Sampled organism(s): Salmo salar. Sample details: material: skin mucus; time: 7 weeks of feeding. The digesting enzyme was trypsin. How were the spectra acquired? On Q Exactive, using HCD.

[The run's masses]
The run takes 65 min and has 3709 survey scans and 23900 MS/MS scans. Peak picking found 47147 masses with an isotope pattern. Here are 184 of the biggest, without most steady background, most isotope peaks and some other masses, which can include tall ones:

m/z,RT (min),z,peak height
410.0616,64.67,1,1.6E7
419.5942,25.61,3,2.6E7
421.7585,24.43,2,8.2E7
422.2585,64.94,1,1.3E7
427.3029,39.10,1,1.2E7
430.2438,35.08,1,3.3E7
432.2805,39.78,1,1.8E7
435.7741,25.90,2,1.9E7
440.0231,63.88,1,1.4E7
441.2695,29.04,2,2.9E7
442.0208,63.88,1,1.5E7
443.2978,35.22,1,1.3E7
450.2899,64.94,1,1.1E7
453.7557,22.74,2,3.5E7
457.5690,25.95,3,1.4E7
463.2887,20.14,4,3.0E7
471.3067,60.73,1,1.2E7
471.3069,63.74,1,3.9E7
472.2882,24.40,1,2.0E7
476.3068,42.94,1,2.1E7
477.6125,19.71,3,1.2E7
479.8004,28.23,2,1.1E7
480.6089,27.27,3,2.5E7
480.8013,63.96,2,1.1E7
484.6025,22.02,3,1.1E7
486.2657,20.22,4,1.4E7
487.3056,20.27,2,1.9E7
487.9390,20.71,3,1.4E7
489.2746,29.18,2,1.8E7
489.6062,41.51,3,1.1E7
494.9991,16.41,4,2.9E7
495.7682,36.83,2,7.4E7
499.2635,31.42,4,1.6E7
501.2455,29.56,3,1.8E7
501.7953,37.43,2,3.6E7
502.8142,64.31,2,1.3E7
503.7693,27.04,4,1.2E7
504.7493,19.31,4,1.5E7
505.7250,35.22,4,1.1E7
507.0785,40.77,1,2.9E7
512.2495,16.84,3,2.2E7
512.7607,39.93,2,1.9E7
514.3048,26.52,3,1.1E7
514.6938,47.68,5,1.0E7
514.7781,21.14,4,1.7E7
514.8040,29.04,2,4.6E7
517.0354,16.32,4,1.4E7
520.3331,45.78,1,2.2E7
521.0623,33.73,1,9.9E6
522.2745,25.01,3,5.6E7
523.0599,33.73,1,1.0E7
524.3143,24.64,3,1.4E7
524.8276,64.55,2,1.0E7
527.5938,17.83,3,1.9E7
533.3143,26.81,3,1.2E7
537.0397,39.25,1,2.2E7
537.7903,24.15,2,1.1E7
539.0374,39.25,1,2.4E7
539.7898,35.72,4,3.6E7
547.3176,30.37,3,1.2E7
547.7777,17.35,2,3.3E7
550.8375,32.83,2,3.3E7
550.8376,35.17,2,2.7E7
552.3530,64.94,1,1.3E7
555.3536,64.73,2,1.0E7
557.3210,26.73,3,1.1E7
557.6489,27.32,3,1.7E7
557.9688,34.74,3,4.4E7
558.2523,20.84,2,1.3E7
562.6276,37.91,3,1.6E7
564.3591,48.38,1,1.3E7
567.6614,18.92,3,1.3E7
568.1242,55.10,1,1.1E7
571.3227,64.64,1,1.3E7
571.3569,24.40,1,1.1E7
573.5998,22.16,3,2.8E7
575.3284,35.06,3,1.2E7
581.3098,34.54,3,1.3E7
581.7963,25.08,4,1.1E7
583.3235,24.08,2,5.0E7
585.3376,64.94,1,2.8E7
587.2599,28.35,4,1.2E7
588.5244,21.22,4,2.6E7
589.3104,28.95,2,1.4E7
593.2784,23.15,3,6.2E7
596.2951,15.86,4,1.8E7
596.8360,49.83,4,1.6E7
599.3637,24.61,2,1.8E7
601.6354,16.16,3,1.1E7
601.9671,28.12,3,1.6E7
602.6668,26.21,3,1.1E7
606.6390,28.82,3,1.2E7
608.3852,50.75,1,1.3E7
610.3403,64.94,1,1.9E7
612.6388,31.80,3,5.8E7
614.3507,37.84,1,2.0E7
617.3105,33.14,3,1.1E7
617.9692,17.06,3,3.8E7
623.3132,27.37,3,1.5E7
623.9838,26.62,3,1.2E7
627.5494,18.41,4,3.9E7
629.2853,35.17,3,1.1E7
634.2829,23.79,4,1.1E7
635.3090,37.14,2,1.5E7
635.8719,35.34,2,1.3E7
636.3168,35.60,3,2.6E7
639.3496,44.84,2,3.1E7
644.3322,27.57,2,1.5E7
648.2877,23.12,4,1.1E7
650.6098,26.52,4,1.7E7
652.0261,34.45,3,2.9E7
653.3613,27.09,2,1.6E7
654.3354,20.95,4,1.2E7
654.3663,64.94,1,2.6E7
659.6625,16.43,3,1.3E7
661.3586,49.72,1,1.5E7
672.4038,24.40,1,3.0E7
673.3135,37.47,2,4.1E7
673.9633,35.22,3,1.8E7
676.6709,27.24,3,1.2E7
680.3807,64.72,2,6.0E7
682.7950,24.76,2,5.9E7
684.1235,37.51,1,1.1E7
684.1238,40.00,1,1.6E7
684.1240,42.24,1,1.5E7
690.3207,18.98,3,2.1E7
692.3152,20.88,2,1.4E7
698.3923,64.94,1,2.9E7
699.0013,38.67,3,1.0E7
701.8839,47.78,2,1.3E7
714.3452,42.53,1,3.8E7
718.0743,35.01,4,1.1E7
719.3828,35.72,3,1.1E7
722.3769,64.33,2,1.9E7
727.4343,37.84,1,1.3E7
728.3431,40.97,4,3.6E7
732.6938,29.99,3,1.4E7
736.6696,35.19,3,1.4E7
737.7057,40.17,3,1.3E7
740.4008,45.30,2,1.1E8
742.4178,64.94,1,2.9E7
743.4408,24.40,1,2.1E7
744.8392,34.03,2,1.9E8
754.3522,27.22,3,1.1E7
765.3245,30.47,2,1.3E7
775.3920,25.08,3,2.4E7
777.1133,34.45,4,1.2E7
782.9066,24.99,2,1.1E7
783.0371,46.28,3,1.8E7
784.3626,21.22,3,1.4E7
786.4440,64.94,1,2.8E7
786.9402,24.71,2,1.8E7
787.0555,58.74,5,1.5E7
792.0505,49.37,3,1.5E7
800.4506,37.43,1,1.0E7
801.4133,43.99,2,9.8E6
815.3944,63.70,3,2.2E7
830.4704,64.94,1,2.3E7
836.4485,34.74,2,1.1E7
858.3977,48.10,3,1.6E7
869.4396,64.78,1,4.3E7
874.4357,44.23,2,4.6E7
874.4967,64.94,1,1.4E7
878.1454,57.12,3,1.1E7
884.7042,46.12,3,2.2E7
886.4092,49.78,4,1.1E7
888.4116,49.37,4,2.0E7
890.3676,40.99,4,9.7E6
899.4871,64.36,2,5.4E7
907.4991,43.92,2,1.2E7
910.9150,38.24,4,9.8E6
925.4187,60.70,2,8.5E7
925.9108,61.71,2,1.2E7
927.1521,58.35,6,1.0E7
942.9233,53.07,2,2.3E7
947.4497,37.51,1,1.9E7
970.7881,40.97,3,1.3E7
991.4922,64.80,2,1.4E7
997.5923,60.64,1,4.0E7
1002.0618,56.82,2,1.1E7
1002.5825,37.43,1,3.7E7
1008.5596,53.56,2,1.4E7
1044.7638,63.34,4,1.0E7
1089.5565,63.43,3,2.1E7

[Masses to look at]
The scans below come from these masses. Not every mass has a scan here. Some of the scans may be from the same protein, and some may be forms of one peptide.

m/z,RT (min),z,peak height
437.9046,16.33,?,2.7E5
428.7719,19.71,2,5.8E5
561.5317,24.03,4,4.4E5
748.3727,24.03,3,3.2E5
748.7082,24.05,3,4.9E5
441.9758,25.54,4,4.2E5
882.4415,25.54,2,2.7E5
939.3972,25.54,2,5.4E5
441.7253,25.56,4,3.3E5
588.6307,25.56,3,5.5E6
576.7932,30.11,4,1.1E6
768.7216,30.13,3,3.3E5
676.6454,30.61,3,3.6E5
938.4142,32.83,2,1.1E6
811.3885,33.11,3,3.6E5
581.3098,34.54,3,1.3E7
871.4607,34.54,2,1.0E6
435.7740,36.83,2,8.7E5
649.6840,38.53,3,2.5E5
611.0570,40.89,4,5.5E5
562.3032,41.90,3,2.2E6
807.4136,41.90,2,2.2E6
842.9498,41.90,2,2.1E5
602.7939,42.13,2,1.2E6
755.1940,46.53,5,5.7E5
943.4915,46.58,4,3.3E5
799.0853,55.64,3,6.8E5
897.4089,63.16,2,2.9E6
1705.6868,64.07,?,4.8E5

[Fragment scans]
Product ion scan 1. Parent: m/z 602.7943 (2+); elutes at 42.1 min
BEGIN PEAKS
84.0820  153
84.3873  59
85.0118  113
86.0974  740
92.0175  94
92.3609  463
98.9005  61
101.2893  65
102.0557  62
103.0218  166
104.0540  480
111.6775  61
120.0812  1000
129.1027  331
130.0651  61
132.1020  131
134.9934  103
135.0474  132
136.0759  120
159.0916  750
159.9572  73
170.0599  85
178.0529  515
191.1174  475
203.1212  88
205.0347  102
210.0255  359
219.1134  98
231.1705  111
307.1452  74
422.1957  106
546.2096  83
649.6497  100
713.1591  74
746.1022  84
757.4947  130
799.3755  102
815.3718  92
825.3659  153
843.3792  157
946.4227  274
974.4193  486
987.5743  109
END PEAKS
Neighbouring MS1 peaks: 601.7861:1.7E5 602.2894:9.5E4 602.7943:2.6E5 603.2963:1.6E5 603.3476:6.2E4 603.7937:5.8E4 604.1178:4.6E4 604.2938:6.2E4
Annotation: imm. L/I (86.0974); imm. M (104.0540); y1 (132.1020); y2 (231.1705); b7(2+) (422.1957); b4 (546.2096); b7-H2O (825.3659); b7 (843.3792); a8 (946.4227); b8 (974.4193)
Peptide candidates:
1. DC[+57.0215]NRPISMVL 0.90

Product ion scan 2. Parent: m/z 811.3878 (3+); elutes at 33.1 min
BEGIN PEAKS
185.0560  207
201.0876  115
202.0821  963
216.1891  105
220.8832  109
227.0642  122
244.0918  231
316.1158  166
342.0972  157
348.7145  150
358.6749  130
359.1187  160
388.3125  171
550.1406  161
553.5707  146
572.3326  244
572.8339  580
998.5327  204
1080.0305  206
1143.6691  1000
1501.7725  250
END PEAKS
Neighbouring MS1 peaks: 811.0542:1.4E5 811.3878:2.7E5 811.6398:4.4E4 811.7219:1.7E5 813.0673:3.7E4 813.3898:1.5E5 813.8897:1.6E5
Annotation: b2-NH3 (185.0560); internal-EA (201.0876); b2 (202.0821); internal-DQ (244.0918); internal-DEA (316.1158); internal-DQD (359.1187); y10(2+) (572.3326); y10(2+) 13C (572.8339); y19(2+) (1080.0305); y10 (1143.6691); y13 (1501.7725)
Peptide candidates:
1. SNADQDEAVDQDPNFGRVVLNK picked at isotope +1 0.60

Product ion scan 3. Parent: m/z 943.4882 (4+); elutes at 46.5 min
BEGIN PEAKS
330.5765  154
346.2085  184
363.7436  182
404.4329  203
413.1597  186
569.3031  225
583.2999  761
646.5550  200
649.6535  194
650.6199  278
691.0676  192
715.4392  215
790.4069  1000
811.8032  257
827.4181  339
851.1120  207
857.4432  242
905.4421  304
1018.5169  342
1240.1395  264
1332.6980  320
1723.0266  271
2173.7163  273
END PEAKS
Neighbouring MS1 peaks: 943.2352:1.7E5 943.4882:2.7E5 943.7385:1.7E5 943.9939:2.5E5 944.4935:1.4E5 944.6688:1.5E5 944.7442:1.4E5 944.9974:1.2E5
Annotation: y3 (346.2085); b10(2+) (583.2999); y7 (790.4069); y8 (905.4421); y9 (1018.5169); b23-H2O(2+) (1240.1395)
Peptide candidates:
1. TKEEVDRGHIPGSIHIPVDTVESALALDPAEFQAK picked at isotope +1 0.60

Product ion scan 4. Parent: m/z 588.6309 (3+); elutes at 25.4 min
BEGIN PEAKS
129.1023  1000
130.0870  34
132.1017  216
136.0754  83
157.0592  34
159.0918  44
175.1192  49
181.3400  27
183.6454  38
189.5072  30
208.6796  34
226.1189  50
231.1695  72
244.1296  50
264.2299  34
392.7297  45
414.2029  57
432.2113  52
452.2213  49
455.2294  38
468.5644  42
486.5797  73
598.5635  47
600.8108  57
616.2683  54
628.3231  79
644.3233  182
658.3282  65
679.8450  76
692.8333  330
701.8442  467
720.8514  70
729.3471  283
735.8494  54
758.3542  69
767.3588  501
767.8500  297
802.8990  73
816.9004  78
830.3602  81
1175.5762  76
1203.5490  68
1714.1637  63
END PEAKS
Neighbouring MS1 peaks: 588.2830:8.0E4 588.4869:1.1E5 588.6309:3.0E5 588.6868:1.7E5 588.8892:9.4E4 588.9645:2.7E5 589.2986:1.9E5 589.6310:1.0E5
Against scan 1, this peptide measures about 559.30 Da heavier. The peaks in common include that scan's y1 and y2. Moved by the same mass, divided by the ion's charge: that scan's b7(2+) to 701.8442 (b12(2+) here).
Annotation: y1 (132.1017); y2 (231.1695); b4-H2O (414.2029); b4 (432.2113); b11(2+) (658.3282); b12-H2O(2+) (692.8333); b12(2+) (701.8442); b13-H2O(2+) (758.3542); b13(2+) (767.3588); b14(2+) (816.9004)
Peptide candidates:
1. SDKTKDC[+57.0215]NRPISMVL 0.90

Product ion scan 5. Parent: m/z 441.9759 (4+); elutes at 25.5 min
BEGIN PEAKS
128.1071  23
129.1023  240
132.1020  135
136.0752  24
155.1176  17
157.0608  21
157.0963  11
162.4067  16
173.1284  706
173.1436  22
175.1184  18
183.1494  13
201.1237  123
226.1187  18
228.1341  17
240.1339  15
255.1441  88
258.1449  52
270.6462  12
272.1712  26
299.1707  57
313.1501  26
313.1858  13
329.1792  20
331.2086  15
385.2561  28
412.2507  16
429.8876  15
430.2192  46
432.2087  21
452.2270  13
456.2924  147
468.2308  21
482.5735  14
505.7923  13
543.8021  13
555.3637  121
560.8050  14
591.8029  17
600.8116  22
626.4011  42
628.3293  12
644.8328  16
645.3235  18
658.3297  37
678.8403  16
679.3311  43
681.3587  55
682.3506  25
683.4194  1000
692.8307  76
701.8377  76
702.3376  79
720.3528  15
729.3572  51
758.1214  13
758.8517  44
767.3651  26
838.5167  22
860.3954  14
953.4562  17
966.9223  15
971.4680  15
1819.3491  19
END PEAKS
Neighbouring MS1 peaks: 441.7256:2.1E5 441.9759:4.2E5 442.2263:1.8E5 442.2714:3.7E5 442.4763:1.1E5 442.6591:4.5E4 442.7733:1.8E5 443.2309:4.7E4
Annotation: y1 (132.1020); b3-H2O (313.1501); b4 (432.2087); b12(3+) (468.2308); b11(2+) (658.3297); b12-H2O(2+) (692.8307); b12(2+) (701.8377); b12(2+) 13C (702.3376); b13-NH3(2+) (758.8517); b13(2+) (767.3651)
Peptide candidates:
1. SDKTKDC[+57.0215]NRPISMVL picked at isotope +1 0.75

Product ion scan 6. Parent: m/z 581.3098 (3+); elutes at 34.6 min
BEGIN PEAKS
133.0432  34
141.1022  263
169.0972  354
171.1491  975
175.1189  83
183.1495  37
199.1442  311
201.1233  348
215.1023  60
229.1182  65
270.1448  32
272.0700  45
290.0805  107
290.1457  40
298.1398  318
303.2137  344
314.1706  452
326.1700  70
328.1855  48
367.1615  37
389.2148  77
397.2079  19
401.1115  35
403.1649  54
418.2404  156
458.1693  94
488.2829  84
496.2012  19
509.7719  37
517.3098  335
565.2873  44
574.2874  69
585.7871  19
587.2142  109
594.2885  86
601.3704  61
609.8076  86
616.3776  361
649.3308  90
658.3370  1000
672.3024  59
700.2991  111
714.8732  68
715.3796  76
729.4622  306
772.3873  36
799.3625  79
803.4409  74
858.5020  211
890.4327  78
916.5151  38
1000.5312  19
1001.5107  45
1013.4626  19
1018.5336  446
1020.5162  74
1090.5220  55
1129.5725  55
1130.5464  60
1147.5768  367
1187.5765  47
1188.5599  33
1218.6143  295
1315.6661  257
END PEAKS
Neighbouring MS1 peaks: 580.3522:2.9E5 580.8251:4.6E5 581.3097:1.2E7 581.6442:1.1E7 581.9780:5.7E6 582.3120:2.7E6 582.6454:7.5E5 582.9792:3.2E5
Annotation: imm. C(cam) (133.0432); internal-PA-CO (141.1022); internal-PA (169.0972); a2 (171.1491); b2 (199.1442); internal-DL-CO (201.1233); internal-VD (215.1023); internal-DL (229.1182); internal-EC[+57.0215]-H2O (272.0700); internal-EC[+57.0215] (290.0805); internal-PAE (298.1398); y2 (303.2137); b3 (314.1706); internal-DLP (326.1700); internal-VDL (328.1855); internal-DLPA (397.2079); internal-C[+57.0215]EL (403.1649); y3 (418.2404); internal-PAEC[+57.0215] (458.1693); y8(2+) (509.7719); y4 (517.3098); y9-H2O(2+) (565.2873); y9(2+) (574.2874); internal-PAEC[+57.0215]E (587.2142); y10(2+) (609.8076); y5 (616.3776); y11-H2O(2+) (649.3308); y11(2+) (658.3370); internal-PAEC[+57.0215]EL (700.2991); y12(2+) (714.8732); y12(2+) 13C (715.3796); y6 (729.4622); y13(2+) (772.3873); y7 (858.5020); y8-H2O (1000.5312); y8-NH3 (1001.5107); b9 (1013.4626); y8 (1018.5336); y9-H2O (1129.5725); y9-NH3 (1130.5464); y9 (1147.5768); y10 (1218.6143); y11 (1315.6661)
Peptide candidates:
1. VVDLPAEC[+57.0215]ELVVDRK 0.99

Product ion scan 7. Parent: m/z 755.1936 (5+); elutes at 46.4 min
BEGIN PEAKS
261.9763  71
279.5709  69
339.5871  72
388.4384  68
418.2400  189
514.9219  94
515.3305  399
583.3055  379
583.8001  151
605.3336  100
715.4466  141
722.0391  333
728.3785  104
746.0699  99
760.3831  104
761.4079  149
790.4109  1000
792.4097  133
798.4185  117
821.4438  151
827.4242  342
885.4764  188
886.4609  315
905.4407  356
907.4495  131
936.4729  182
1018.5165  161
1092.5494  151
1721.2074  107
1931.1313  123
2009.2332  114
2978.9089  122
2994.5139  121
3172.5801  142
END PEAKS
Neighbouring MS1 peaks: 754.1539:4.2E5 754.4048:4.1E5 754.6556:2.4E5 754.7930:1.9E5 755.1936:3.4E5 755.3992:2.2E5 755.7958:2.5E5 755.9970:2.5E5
Annotation: b10(2+) (583.3055); b14(2+) (760.3831); y7 (790.4109); b16(2+) (885.4764); y8 (905.4407); y9 (1018.5165)
Peptide candidates:
1. TKEEVDRGHIPGSIHIPVDTVESALALDPAEFQAK picked at isotope +2 0.60

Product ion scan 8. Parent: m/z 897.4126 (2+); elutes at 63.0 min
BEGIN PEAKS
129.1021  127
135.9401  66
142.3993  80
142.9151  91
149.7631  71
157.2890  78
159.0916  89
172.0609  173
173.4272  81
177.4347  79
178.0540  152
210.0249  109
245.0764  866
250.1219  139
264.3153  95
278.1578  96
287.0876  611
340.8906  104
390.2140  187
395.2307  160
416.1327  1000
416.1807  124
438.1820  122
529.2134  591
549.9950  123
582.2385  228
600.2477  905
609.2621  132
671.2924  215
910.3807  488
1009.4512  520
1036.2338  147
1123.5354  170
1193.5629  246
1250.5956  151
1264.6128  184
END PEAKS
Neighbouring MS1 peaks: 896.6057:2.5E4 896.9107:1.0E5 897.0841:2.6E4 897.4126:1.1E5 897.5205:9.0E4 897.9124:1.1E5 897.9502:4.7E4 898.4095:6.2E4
Annotation: -
Peptide candidates: none found

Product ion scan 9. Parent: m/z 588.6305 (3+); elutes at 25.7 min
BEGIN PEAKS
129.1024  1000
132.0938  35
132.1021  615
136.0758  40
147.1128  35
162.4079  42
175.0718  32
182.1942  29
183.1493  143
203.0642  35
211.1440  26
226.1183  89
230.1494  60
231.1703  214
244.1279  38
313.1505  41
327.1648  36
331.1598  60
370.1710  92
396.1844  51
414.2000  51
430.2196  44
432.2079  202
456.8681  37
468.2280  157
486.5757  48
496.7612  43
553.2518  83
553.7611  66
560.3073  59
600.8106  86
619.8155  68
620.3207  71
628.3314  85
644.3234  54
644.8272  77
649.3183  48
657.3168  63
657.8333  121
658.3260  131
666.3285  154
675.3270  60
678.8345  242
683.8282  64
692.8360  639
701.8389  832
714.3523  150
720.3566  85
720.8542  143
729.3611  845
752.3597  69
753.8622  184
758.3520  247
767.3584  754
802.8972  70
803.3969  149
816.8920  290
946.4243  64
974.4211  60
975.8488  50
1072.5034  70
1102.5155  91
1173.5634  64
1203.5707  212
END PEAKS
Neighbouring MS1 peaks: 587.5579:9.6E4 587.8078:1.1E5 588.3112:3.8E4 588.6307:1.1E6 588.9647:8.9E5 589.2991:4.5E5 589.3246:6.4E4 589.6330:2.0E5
Same precursor as scan 4 and at about the same time. Shared peaks include that scan's b4, b11(2+), b12(2+), b13(2+), b14(2+), y1 and y2.
Annotation: y1 (132.1021); a2 (175.0718); internal-PI-CO (183.1493); b2 (203.0642); internal-PI (211.1440); internal-KT (230.1494); y2 (231.1703); internal-DK (244.1279); b3-H2O (313.1505); b3 (331.1598); b4-H2O (414.2000); b4 (432.2079); b9(2+) (553.2518); b5 (560.3073); b11-H2O(2+) (649.3183); b6-H2O (657.3168); y11-H2O(2+) (657.8333); b11(2+) (658.3260); b6 (675.3270); b12-H2O(2+) (692.8360); b12(2+) (701.8389); b13-H2O(2+) (758.3520); b13(2+) (767.3584); b14(2+) (816.8920)
Peptide candidates:
1. SDKTKDC[+57.0215]NRPISMVL 0.99

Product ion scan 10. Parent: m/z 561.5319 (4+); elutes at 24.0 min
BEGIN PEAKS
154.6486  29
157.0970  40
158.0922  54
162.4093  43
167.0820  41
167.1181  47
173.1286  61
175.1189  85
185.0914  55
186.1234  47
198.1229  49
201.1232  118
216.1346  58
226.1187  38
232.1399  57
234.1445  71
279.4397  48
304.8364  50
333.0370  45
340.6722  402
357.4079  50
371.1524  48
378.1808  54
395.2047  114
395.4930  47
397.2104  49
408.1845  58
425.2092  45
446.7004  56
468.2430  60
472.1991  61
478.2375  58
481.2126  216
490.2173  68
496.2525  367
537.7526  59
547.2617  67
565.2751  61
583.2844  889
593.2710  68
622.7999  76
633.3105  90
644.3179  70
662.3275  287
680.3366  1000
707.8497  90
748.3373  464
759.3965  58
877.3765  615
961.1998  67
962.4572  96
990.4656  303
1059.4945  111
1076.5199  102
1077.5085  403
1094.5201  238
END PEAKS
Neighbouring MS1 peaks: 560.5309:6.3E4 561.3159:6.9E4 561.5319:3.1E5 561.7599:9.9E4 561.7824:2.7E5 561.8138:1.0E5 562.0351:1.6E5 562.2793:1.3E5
Annotation: internal-PS-CO (157.0970); y1-NH3 (158.0922); internal-PS-H2O (167.0820); internal-LS-CO (173.1286); y1 (175.1189); internal-PS (185.0914); internal-KG (186.1234); internal-SK-H2O (198.1229); internal-LS (201.1232); internal-SK (216.1346); y2 (232.1399); y6(2+) (340.6722); y3-NH3 (378.1808); y3 (395.2047); y7(2+) (397.2104); y4-H2O (478.2375); y4 (496.2525); y5-H2O (565.2751); y5 (583.2844); b12-H2O(2+) (622.7999); b6 (633.3105); y6-H2O (662.3275); y6 (680.3366); b7 (748.3373); b8 (877.3765); b9 (990.4656); b10-H2O (1059.4945)
Peptide candidates:
1. RFGGSQDELSKGSTLPSTYGR 0.99

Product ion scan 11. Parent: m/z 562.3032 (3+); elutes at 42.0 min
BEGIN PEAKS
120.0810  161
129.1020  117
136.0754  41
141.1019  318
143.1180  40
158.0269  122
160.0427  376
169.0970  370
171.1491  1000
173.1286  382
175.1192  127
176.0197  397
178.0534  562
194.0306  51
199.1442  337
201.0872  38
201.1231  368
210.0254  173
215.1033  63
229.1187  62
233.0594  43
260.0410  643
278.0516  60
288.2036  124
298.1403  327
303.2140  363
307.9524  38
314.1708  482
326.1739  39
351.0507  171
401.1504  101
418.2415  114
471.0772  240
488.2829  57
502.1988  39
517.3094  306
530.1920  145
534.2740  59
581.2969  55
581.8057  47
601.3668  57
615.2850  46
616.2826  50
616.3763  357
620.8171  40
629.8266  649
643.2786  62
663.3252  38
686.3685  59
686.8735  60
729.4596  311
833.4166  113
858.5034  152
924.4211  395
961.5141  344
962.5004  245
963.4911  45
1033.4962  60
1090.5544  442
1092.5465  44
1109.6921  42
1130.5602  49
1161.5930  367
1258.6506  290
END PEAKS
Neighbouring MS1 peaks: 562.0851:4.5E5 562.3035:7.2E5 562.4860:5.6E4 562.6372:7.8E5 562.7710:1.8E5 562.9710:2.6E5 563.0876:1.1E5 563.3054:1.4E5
Against scan 6, the neutral mass is about 57.02 Da lighter. The peaks in common include that scan's b2, b3, y2, y3, y4, y5, y6 and y7. Shifted by that mass, divided by the ion's charge: that scan's y8 to 961.5141, y9 to 1090.5544, y10 to 1161.5930, y10(2+) to 581.2969, y11 to 1258.6506.
Annotation: y1-H2O (129.1020); internal-PA-CO (141.1019); internal-PA (169.0970); a2 (171.1491); b2 (199.1442); internal-AE (201.0872); internal-DL-CO (201.1231); internal-VD (215.1033); internal-DL (229.1187); internal-EC (233.0594); internal-PAE (298.1403); y2 (303.2140); b3 (314.1708); internal-DLP (326.1739); internal-PAEC (401.1504); y3 (418.2415); y4 (517.3094); internal-PAECE (530.1920); y10(2+) (581.2969); y5 (616.3763); y11-H2O(2+) (620.8171); y11(2+) (629.8266); internal-PAECEL (643.2786); y12(2+) (686.3685); y12(2+) 13C (686.8735); y6 (729.4596); y7 (858.5034); y8 (961.5141); y9 (1090.5544); y10 (1161.5930); y11 (1258.6506)
Peptide candidates:
1. VVDLPAECELVVDRK 0.99

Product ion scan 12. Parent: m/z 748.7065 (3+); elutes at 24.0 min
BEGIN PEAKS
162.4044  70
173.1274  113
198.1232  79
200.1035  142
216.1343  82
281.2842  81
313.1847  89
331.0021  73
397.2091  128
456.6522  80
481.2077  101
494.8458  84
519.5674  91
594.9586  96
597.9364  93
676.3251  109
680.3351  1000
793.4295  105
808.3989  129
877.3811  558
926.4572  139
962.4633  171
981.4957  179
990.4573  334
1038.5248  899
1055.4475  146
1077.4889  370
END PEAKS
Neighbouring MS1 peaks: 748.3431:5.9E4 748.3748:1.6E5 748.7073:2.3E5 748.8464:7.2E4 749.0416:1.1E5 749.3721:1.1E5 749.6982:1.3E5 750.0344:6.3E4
Annotation: internal-SK-H2O (198.1232); internal-SK (216.1343); y7(2+) (397.2091); y6 (680.3351); y7 (793.4295); b8 (877.3811); a9 (962.4633); y9 (981.4957); b9 (990.4573); y10 (1038.5248); b10 (1077.4889)
Peptide candidates:
1. RFGGSQDELSKGSTLPSTYGR picked at isotope +1 0.90

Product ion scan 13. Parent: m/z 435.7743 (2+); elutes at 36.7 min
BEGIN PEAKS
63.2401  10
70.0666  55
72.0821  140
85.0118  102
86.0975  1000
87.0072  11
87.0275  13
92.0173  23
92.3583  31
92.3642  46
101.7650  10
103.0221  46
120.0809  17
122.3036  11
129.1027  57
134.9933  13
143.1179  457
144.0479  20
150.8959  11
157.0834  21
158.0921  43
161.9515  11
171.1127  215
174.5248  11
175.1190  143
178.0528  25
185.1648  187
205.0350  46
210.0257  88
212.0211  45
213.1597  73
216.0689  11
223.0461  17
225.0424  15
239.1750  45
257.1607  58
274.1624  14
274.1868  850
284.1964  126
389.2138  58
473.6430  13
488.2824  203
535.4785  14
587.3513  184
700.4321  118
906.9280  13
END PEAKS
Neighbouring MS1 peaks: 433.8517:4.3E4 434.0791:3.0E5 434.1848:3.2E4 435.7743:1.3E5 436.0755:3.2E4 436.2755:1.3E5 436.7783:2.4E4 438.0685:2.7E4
Annotation: imm. V (72.0821); imm. L/I (86.0975); a2 (143.1179); y1-NH3 (158.0921); b2 (171.1127); y1 (175.1190); internal-LV-CO (185.1648); internal-LV (213.1597); y2-NH3 (257.1607); y2 (274.1868); b3 (284.1964); y3 (389.2138); y4 (488.2824); y5 (587.3513); y6 (700.4321)
Peptide candidates:
1. GLLVVDVR 0.99

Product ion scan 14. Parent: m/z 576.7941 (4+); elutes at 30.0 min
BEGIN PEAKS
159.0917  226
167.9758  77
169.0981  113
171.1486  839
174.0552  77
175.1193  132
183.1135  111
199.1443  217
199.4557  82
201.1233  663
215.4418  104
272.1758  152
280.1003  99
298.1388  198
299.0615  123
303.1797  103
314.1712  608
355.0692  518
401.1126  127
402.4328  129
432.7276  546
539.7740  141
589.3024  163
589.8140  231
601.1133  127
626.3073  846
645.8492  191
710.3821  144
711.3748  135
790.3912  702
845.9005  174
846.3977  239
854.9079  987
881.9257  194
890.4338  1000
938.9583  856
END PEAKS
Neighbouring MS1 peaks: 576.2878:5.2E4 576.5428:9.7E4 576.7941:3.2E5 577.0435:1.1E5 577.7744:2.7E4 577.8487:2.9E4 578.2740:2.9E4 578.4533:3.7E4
Annotation: internal-PA (169.0981); a2 (171.1486); y1 (175.1193); b2 (199.1443); internal-PAE (298.1388); b3 (314.1712); y7(2+) (432.7276); y9(2+) (539.7740); y10(2+) (589.3024); y16(3+) (626.3073); y11(2+) (645.8492); y12(2+) (710.3821); y13(2+) (790.3912); y14-H2O(2+) (845.9005); y14-NH3(2+) (846.3977); y14(2+) (854.9079); y15-NH3(2+) (881.9257); y15(2+) (890.4338); y16(2+) (938.9583)
Peptide candidates:
1. VVDLPAEC[+57.0215]ELVVDRKAC[+57.0215]SSR picked at isotope +1 0.99

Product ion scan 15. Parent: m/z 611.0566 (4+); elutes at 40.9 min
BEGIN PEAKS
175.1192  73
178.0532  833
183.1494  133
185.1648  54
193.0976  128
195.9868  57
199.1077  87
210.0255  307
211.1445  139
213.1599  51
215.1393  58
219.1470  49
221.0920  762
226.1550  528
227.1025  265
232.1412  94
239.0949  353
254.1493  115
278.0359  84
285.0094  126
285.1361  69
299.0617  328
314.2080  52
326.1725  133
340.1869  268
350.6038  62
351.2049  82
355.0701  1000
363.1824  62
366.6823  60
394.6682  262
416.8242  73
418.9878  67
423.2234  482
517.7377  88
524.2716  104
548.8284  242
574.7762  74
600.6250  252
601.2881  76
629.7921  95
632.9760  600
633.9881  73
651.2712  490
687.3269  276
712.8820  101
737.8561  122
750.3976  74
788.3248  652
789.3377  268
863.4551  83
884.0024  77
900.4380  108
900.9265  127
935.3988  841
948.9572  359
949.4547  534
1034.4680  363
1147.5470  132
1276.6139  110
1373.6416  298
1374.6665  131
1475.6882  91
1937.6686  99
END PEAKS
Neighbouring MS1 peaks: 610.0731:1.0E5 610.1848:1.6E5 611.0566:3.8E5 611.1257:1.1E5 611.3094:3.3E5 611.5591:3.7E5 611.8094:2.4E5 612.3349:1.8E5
Annotation: y1 (175.1192); internal-PL-CO (183.1494); internal-LV-CO (185.1648); a2 (193.0976); internal-TP (199.1077); internal-PL (211.1445); internal-LV (213.1599); b2 (221.0920); internal-PK (226.1550); internal-PE (227.1025); y2 (232.1412); internal-GVP (254.1493); internal-FH (285.1361); internal-PLD (326.1725); internal-PEL (340.1869); y3 (363.1824); y6(2+) (394.6682); internal-PPLD (423.2234); y8(2+) (517.7377); internal-PPLDT (524.2716); y15(3+) (600.6250); y10-H2O(2+) (629.7921); y16(3+) (632.9760); y5 (651.2712); y11(2+) (687.3269); y12(2+) (737.8561); y6 (788.3248); y15(2+) (900.4380); y7 (935.3988); y16(2+) (948.9572); y16(2+) 13C (949.4547); y8 (1034.4680); y9 (1147.5470); y11 (1373.6416)
Peptide candidates:
1. YGVPKPPLDTPELVFHC[+57.0215]QMGR 0.99

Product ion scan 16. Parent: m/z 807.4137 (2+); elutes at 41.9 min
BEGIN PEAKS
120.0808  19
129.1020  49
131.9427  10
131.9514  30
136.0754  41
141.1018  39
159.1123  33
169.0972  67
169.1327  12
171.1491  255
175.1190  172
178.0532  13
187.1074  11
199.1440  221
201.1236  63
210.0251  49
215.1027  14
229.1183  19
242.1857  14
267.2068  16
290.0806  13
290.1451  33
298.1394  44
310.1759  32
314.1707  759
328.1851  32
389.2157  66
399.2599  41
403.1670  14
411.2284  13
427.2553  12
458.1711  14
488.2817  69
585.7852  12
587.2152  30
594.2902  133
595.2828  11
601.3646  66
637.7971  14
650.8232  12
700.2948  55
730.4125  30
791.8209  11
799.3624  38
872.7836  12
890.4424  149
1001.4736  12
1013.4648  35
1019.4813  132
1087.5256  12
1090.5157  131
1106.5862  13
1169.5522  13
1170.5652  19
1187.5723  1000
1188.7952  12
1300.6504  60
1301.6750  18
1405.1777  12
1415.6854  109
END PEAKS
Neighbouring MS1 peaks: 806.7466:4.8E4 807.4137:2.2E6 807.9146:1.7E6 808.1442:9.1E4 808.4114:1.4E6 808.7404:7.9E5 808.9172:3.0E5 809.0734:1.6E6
Against scan 11, this peptide measures about 71.07 Da lighter. The peaks in common include scan 11's b2 and b3. Shifted by that mass, divided by the ion's charge: scan 11's y8 to 890.4424 (y7 here), y9 to 1019.4813 (y8 here), y10 to 1090.5157 (y9 here), y11 to 1187.5723 (y10 here), y11(2+) to 594.2902 (y10(2+) here).
Annotation: internal-PA-CO (141.1018); internal-PA (169.0972); a2 (171.1491); y1 (175.1190); internal-VD-CO (187.1074); b2 (199.1440); internal-DL-CO (201.1236); internal-VD (215.1027); internal-DL (229.1183); internal-EC[+57.0215] (290.0806); y2 (290.1451); internal-PAE (298.1394); b3 (314.1707); internal-VDL (328.1851); y3 (389.2157); a4 (399.2599); internal-C[+57.0215]EL (403.1670); b4 (427.2553); internal-PAEC[+57.0215] (458.1711); y4 (488.2817); internal-PAEC[+57.0215]E (587.2152); y10(2+) (594.2902); y5 (601.3646); y11(2+) (650.8232); internal-PAEC[+57.0215]EL (700.2948); y6 (730.4125); y7 (890.4424); y8-H2O (1001.4736); b9 (1013.4648); y8 (1019.4813); y9 (1090.5157); y10-H2O (1169.5522); y10 (1187.5723); y11 (1300.6504); y12 (1415.6854)
Peptide candidates:
1. VVDLPAEC[+57.0215]ELVVDR 0.99

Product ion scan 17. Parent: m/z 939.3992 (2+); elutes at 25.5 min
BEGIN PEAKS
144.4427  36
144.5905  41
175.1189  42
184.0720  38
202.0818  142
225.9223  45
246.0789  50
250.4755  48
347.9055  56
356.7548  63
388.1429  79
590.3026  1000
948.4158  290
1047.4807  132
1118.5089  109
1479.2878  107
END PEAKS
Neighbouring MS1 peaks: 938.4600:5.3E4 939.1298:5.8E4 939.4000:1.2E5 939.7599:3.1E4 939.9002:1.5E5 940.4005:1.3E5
Annotation: y1 (175.1189); b2-H2O (184.0720); b2 (202.0818); b4 (388.1429); y5 (590.3026); y8 (948.4158); y9 (1047.4807); y10 (1118.5089)
Peptide candidates:
1. SNADQDEAVDQDPNFGR 0.90

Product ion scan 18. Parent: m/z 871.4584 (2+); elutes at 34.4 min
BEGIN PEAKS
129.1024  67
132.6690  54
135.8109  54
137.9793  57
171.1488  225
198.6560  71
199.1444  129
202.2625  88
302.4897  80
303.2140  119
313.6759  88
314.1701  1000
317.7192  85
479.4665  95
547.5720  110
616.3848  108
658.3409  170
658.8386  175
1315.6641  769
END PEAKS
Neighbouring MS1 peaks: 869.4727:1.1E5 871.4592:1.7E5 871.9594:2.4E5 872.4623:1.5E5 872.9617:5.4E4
The same neutral mass as scan 6, at another charge and at about the same time. Shared peaks include that scan's b2, b3, y2, y5, y11 and y11(2+).
Annotation: y1-H2O (129.1024); a2 (171.1488); b2 (199.1444); y2 (303.2140); b3 (314.1701); y5 (616.3848); y11(2+) (658.3409); y11(2+) 13C (658.8386); y11 (1315.6641)
Peptide candidates:
1. VVDLPAEC[+57.0215]ELVVDRK 0.90

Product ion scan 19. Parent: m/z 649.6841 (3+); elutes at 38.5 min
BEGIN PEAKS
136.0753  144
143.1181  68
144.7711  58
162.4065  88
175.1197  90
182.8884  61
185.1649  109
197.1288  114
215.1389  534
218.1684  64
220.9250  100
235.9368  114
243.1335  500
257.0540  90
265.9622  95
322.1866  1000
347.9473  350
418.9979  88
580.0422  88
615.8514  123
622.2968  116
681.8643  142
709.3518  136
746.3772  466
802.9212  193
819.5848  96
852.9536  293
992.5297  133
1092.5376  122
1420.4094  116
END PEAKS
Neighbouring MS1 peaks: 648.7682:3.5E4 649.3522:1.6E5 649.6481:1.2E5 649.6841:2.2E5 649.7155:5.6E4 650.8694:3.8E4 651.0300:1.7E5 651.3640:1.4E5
Annotation: y1 (175.1197); a2 (215.1389); b2 (243.1335); y2 (322.1866); y5 (622.2968); y11(2+) (681.8643); y12(2+) (746.3772); y13(2+) (802.9212)
Peptide candidates:
1. ELVIEIIRDKDQGDFR picked at isotope +1 0.90

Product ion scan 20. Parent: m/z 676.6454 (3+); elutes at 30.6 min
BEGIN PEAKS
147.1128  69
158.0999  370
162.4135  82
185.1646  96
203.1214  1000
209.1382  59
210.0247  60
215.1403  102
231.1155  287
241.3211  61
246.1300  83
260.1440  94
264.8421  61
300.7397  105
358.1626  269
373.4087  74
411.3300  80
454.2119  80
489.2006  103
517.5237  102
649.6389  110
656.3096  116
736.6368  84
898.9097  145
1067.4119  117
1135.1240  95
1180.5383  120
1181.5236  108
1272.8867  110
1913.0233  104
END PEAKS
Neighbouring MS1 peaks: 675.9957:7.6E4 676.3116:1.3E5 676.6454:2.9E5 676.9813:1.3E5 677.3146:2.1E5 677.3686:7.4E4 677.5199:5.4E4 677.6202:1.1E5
Annotation: y1 (147.1128); a2 (203.1214); b2 (231.1155); internal-MK (260.1440); internal-LED (358.1626); y3 (454.2119); internal-LEDM (489.2006); y5 (656.3096); y14(2+) (898.9097)
Peptide candidates:
1. MVLEDMKINC[+57.0215]HTTC[+57.0215]FK picked at isotope +1 0.90

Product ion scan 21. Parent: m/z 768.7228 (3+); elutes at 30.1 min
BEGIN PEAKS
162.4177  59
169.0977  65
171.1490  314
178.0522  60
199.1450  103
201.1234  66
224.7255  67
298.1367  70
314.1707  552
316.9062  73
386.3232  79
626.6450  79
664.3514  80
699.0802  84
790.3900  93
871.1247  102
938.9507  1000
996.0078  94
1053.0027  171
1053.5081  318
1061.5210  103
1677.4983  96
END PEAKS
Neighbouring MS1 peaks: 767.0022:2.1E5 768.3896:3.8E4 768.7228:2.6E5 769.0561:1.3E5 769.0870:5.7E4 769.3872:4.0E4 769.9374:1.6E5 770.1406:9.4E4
Annotation: internal-PA (169.0977); a2 (171.1490); b2 (199.1450); internal-PAE (298.1367); b3 (314.1707); y13(2+) (790.3900); y16(2+) (938.9507); y18(2+) (1053.0027); y18(2+) 13C (1053.5081); y9-NH3 (1061.5210)
Peptide candidates:
1. VVDLPAEC[+57.0215]ELVVDRKAC[+57.0215]SSR picked at isotope +1 0.60

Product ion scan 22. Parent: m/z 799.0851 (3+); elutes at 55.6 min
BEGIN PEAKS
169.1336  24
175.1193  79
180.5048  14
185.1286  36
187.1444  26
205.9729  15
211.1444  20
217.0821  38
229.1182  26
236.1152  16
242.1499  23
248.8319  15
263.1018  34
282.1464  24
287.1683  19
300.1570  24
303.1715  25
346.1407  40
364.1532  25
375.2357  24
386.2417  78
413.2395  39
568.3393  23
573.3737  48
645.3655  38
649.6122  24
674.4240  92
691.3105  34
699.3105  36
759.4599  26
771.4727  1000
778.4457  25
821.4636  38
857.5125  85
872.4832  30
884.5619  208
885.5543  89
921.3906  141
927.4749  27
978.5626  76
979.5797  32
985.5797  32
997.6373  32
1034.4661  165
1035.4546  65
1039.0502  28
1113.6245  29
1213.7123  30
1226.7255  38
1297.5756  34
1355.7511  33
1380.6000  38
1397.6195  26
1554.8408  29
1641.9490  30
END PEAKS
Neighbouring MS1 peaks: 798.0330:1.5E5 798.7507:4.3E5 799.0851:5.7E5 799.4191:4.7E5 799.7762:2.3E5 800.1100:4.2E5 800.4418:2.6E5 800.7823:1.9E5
Annotation: y1 (175.1193); internal-IA (185.1286); internal-LP (211.1444); internal-DT (217.0821); internal-DL (229.1182); internal-FD (263.1018); internal-PTT-H2O (282.1464); internal-PTT (300.1570); internal-FDT-H2O (346.1407); internal-FDT (364.1532); y7(2+) (386.2417); internal-LPTT (413.2395); y5 (573.3737); y6 (674.4240); b13(2+) (699.3105); y7 (771.4727); y8 (884.5619); b9 (921.3906); y9 (997.6373); b10 (1034.4661); y11 (1213.7123); b13-NH3 (1380.6000); b13 (1397.6195)
Peptide candidates:
1. GTSSKTEDDLFDTLLPTTIIAR picked at isotope +1 0.90

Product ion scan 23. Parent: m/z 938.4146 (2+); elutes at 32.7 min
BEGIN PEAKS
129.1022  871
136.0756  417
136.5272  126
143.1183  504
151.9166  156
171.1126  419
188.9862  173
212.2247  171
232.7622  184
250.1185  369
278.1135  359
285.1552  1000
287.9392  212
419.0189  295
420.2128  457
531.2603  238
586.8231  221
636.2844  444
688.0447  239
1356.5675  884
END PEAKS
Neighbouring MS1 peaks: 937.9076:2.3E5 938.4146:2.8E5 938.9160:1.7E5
Annotation: imm. Y (136.0756); a2 (143.1183); b2 (171.1126); internal-NY-CO (250.1185); internal-NY (278.1135); b3 (285.1552); y4 (420.2128); y6 (636.2844); y12 (1356.5675)
Peptide candidates:
1. AVNYAGGYQEWSEKEGS picked at isotope +1 0.90

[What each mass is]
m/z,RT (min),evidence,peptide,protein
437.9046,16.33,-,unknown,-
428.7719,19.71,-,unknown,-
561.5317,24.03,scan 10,RFGGSQDELSKGSTLPSTYGR,scel
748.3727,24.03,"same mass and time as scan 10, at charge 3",RFGGSQDELSKGSTLPSTYGR,scel
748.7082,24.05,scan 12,RFGGSQDELSKGSTLPSTYGR picked at isotope +1,scel
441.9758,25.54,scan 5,SDKTKDC[+57.0215]NRPISMVL picked at isotope +1 (uncertain),"msmb, if the peptide is right"
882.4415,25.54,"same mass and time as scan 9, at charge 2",SDKTKDC[+57.0215]NRPISMVL,msmb
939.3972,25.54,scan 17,SNADQDEAVDQDPNFGR,scel
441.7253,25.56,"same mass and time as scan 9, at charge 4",SDKTKDC[+57.0215]NRPISMVL,msmb
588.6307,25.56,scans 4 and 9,SDKTKDC[+57.0215]NRPISMVL,msmb
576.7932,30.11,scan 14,VVDLPAEC[+57.0215]ELVVDRKAC[+57.0215]SSR picked at isotope +1,msmb
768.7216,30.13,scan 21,VVDLPAEC[+57.0215]ELVVDRKAC[+57.0215]SSR picked at isotope +1 (uncertain),"msmb, if the peptide is right"
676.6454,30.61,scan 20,MVLEDMKINC[+57.0215]HTTC[+57.0215]FK picked at isotope +1,scel
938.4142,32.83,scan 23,AVNYAGGYQEWSEKEGS picked at isotope +1,tstd1
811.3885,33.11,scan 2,SNADQDEAVDQDPNFGRVVLNK picked at isotope +1 (uncertain),"scel, if the peptide is right"
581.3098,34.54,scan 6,VVDLPAEC[+57.0215]ELVVDRK,msmb
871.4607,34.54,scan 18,VVDLPAEC[+57.0215]ELVVDRK,msmb
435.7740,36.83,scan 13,GLLVVDVR,tstd1
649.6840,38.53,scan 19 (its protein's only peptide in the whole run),ELVIEIIRDKDQGDFR picked at isotope +1,Far upstream element-binding protein 3 isoform X1 (A0A1S3R522) (rests on one peptide)
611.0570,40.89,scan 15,YGVPKPPLDTPELVFHC[+57.0215]QMGR,tstd1
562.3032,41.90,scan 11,VVDLPAECELVVDRK,msmb
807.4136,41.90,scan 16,VVDLPAEC[+57.0215]ELVVDR,msmb
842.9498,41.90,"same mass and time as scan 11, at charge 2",VVDLPAECELVVDRK,msmb
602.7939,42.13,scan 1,DC[+57.0215]NRPISMVL,msmb
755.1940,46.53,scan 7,TKEEVDRGHIPGSIHIPVDTVESALALDPAEFQAK picked at isotope +2 (uncertain),"tstd1, if the peptide is right"
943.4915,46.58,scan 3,TKEEVDRGHIPGSIHIPVDTVESALALDPAEFQAK picked at isotope +1 (uncertain),"tstd1, if the peptide is right"
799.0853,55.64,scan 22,GTSSKTEDDLFDTLLPTTIIAR picked at isotope +1,scel
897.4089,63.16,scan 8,unknown,-
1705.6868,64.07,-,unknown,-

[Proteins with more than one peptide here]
- Scans 1, 4, 6, 9, 11, 14, 16 and 18: 5 peptides of Beta-microseminoprotein isoform X1 (msmb, A0ABM3E494). These scans cover residues 91-110 and 115-129 of its 129 residues. Scans 5 and 21 may belong here too.
- Scans 10, 12, 17, 20 and 22: 4 peptides of Sciellin isoform X1 (scel, A0A1S3NV31). These scans cover residues 42-58, 93-113, 254-275 and 419-434 of its 473 residues. Scan 2 may belong here too.
- Scans 13, 15 and 23: 3 peptides of Thiosulfate:glutathione sulfurtransferase (tstd1, A0A1S3RPZ1). These scans cover residues 37-44, 80-100 and 117-133 of its 133 residues. Scans 3 and 7 may belong here too.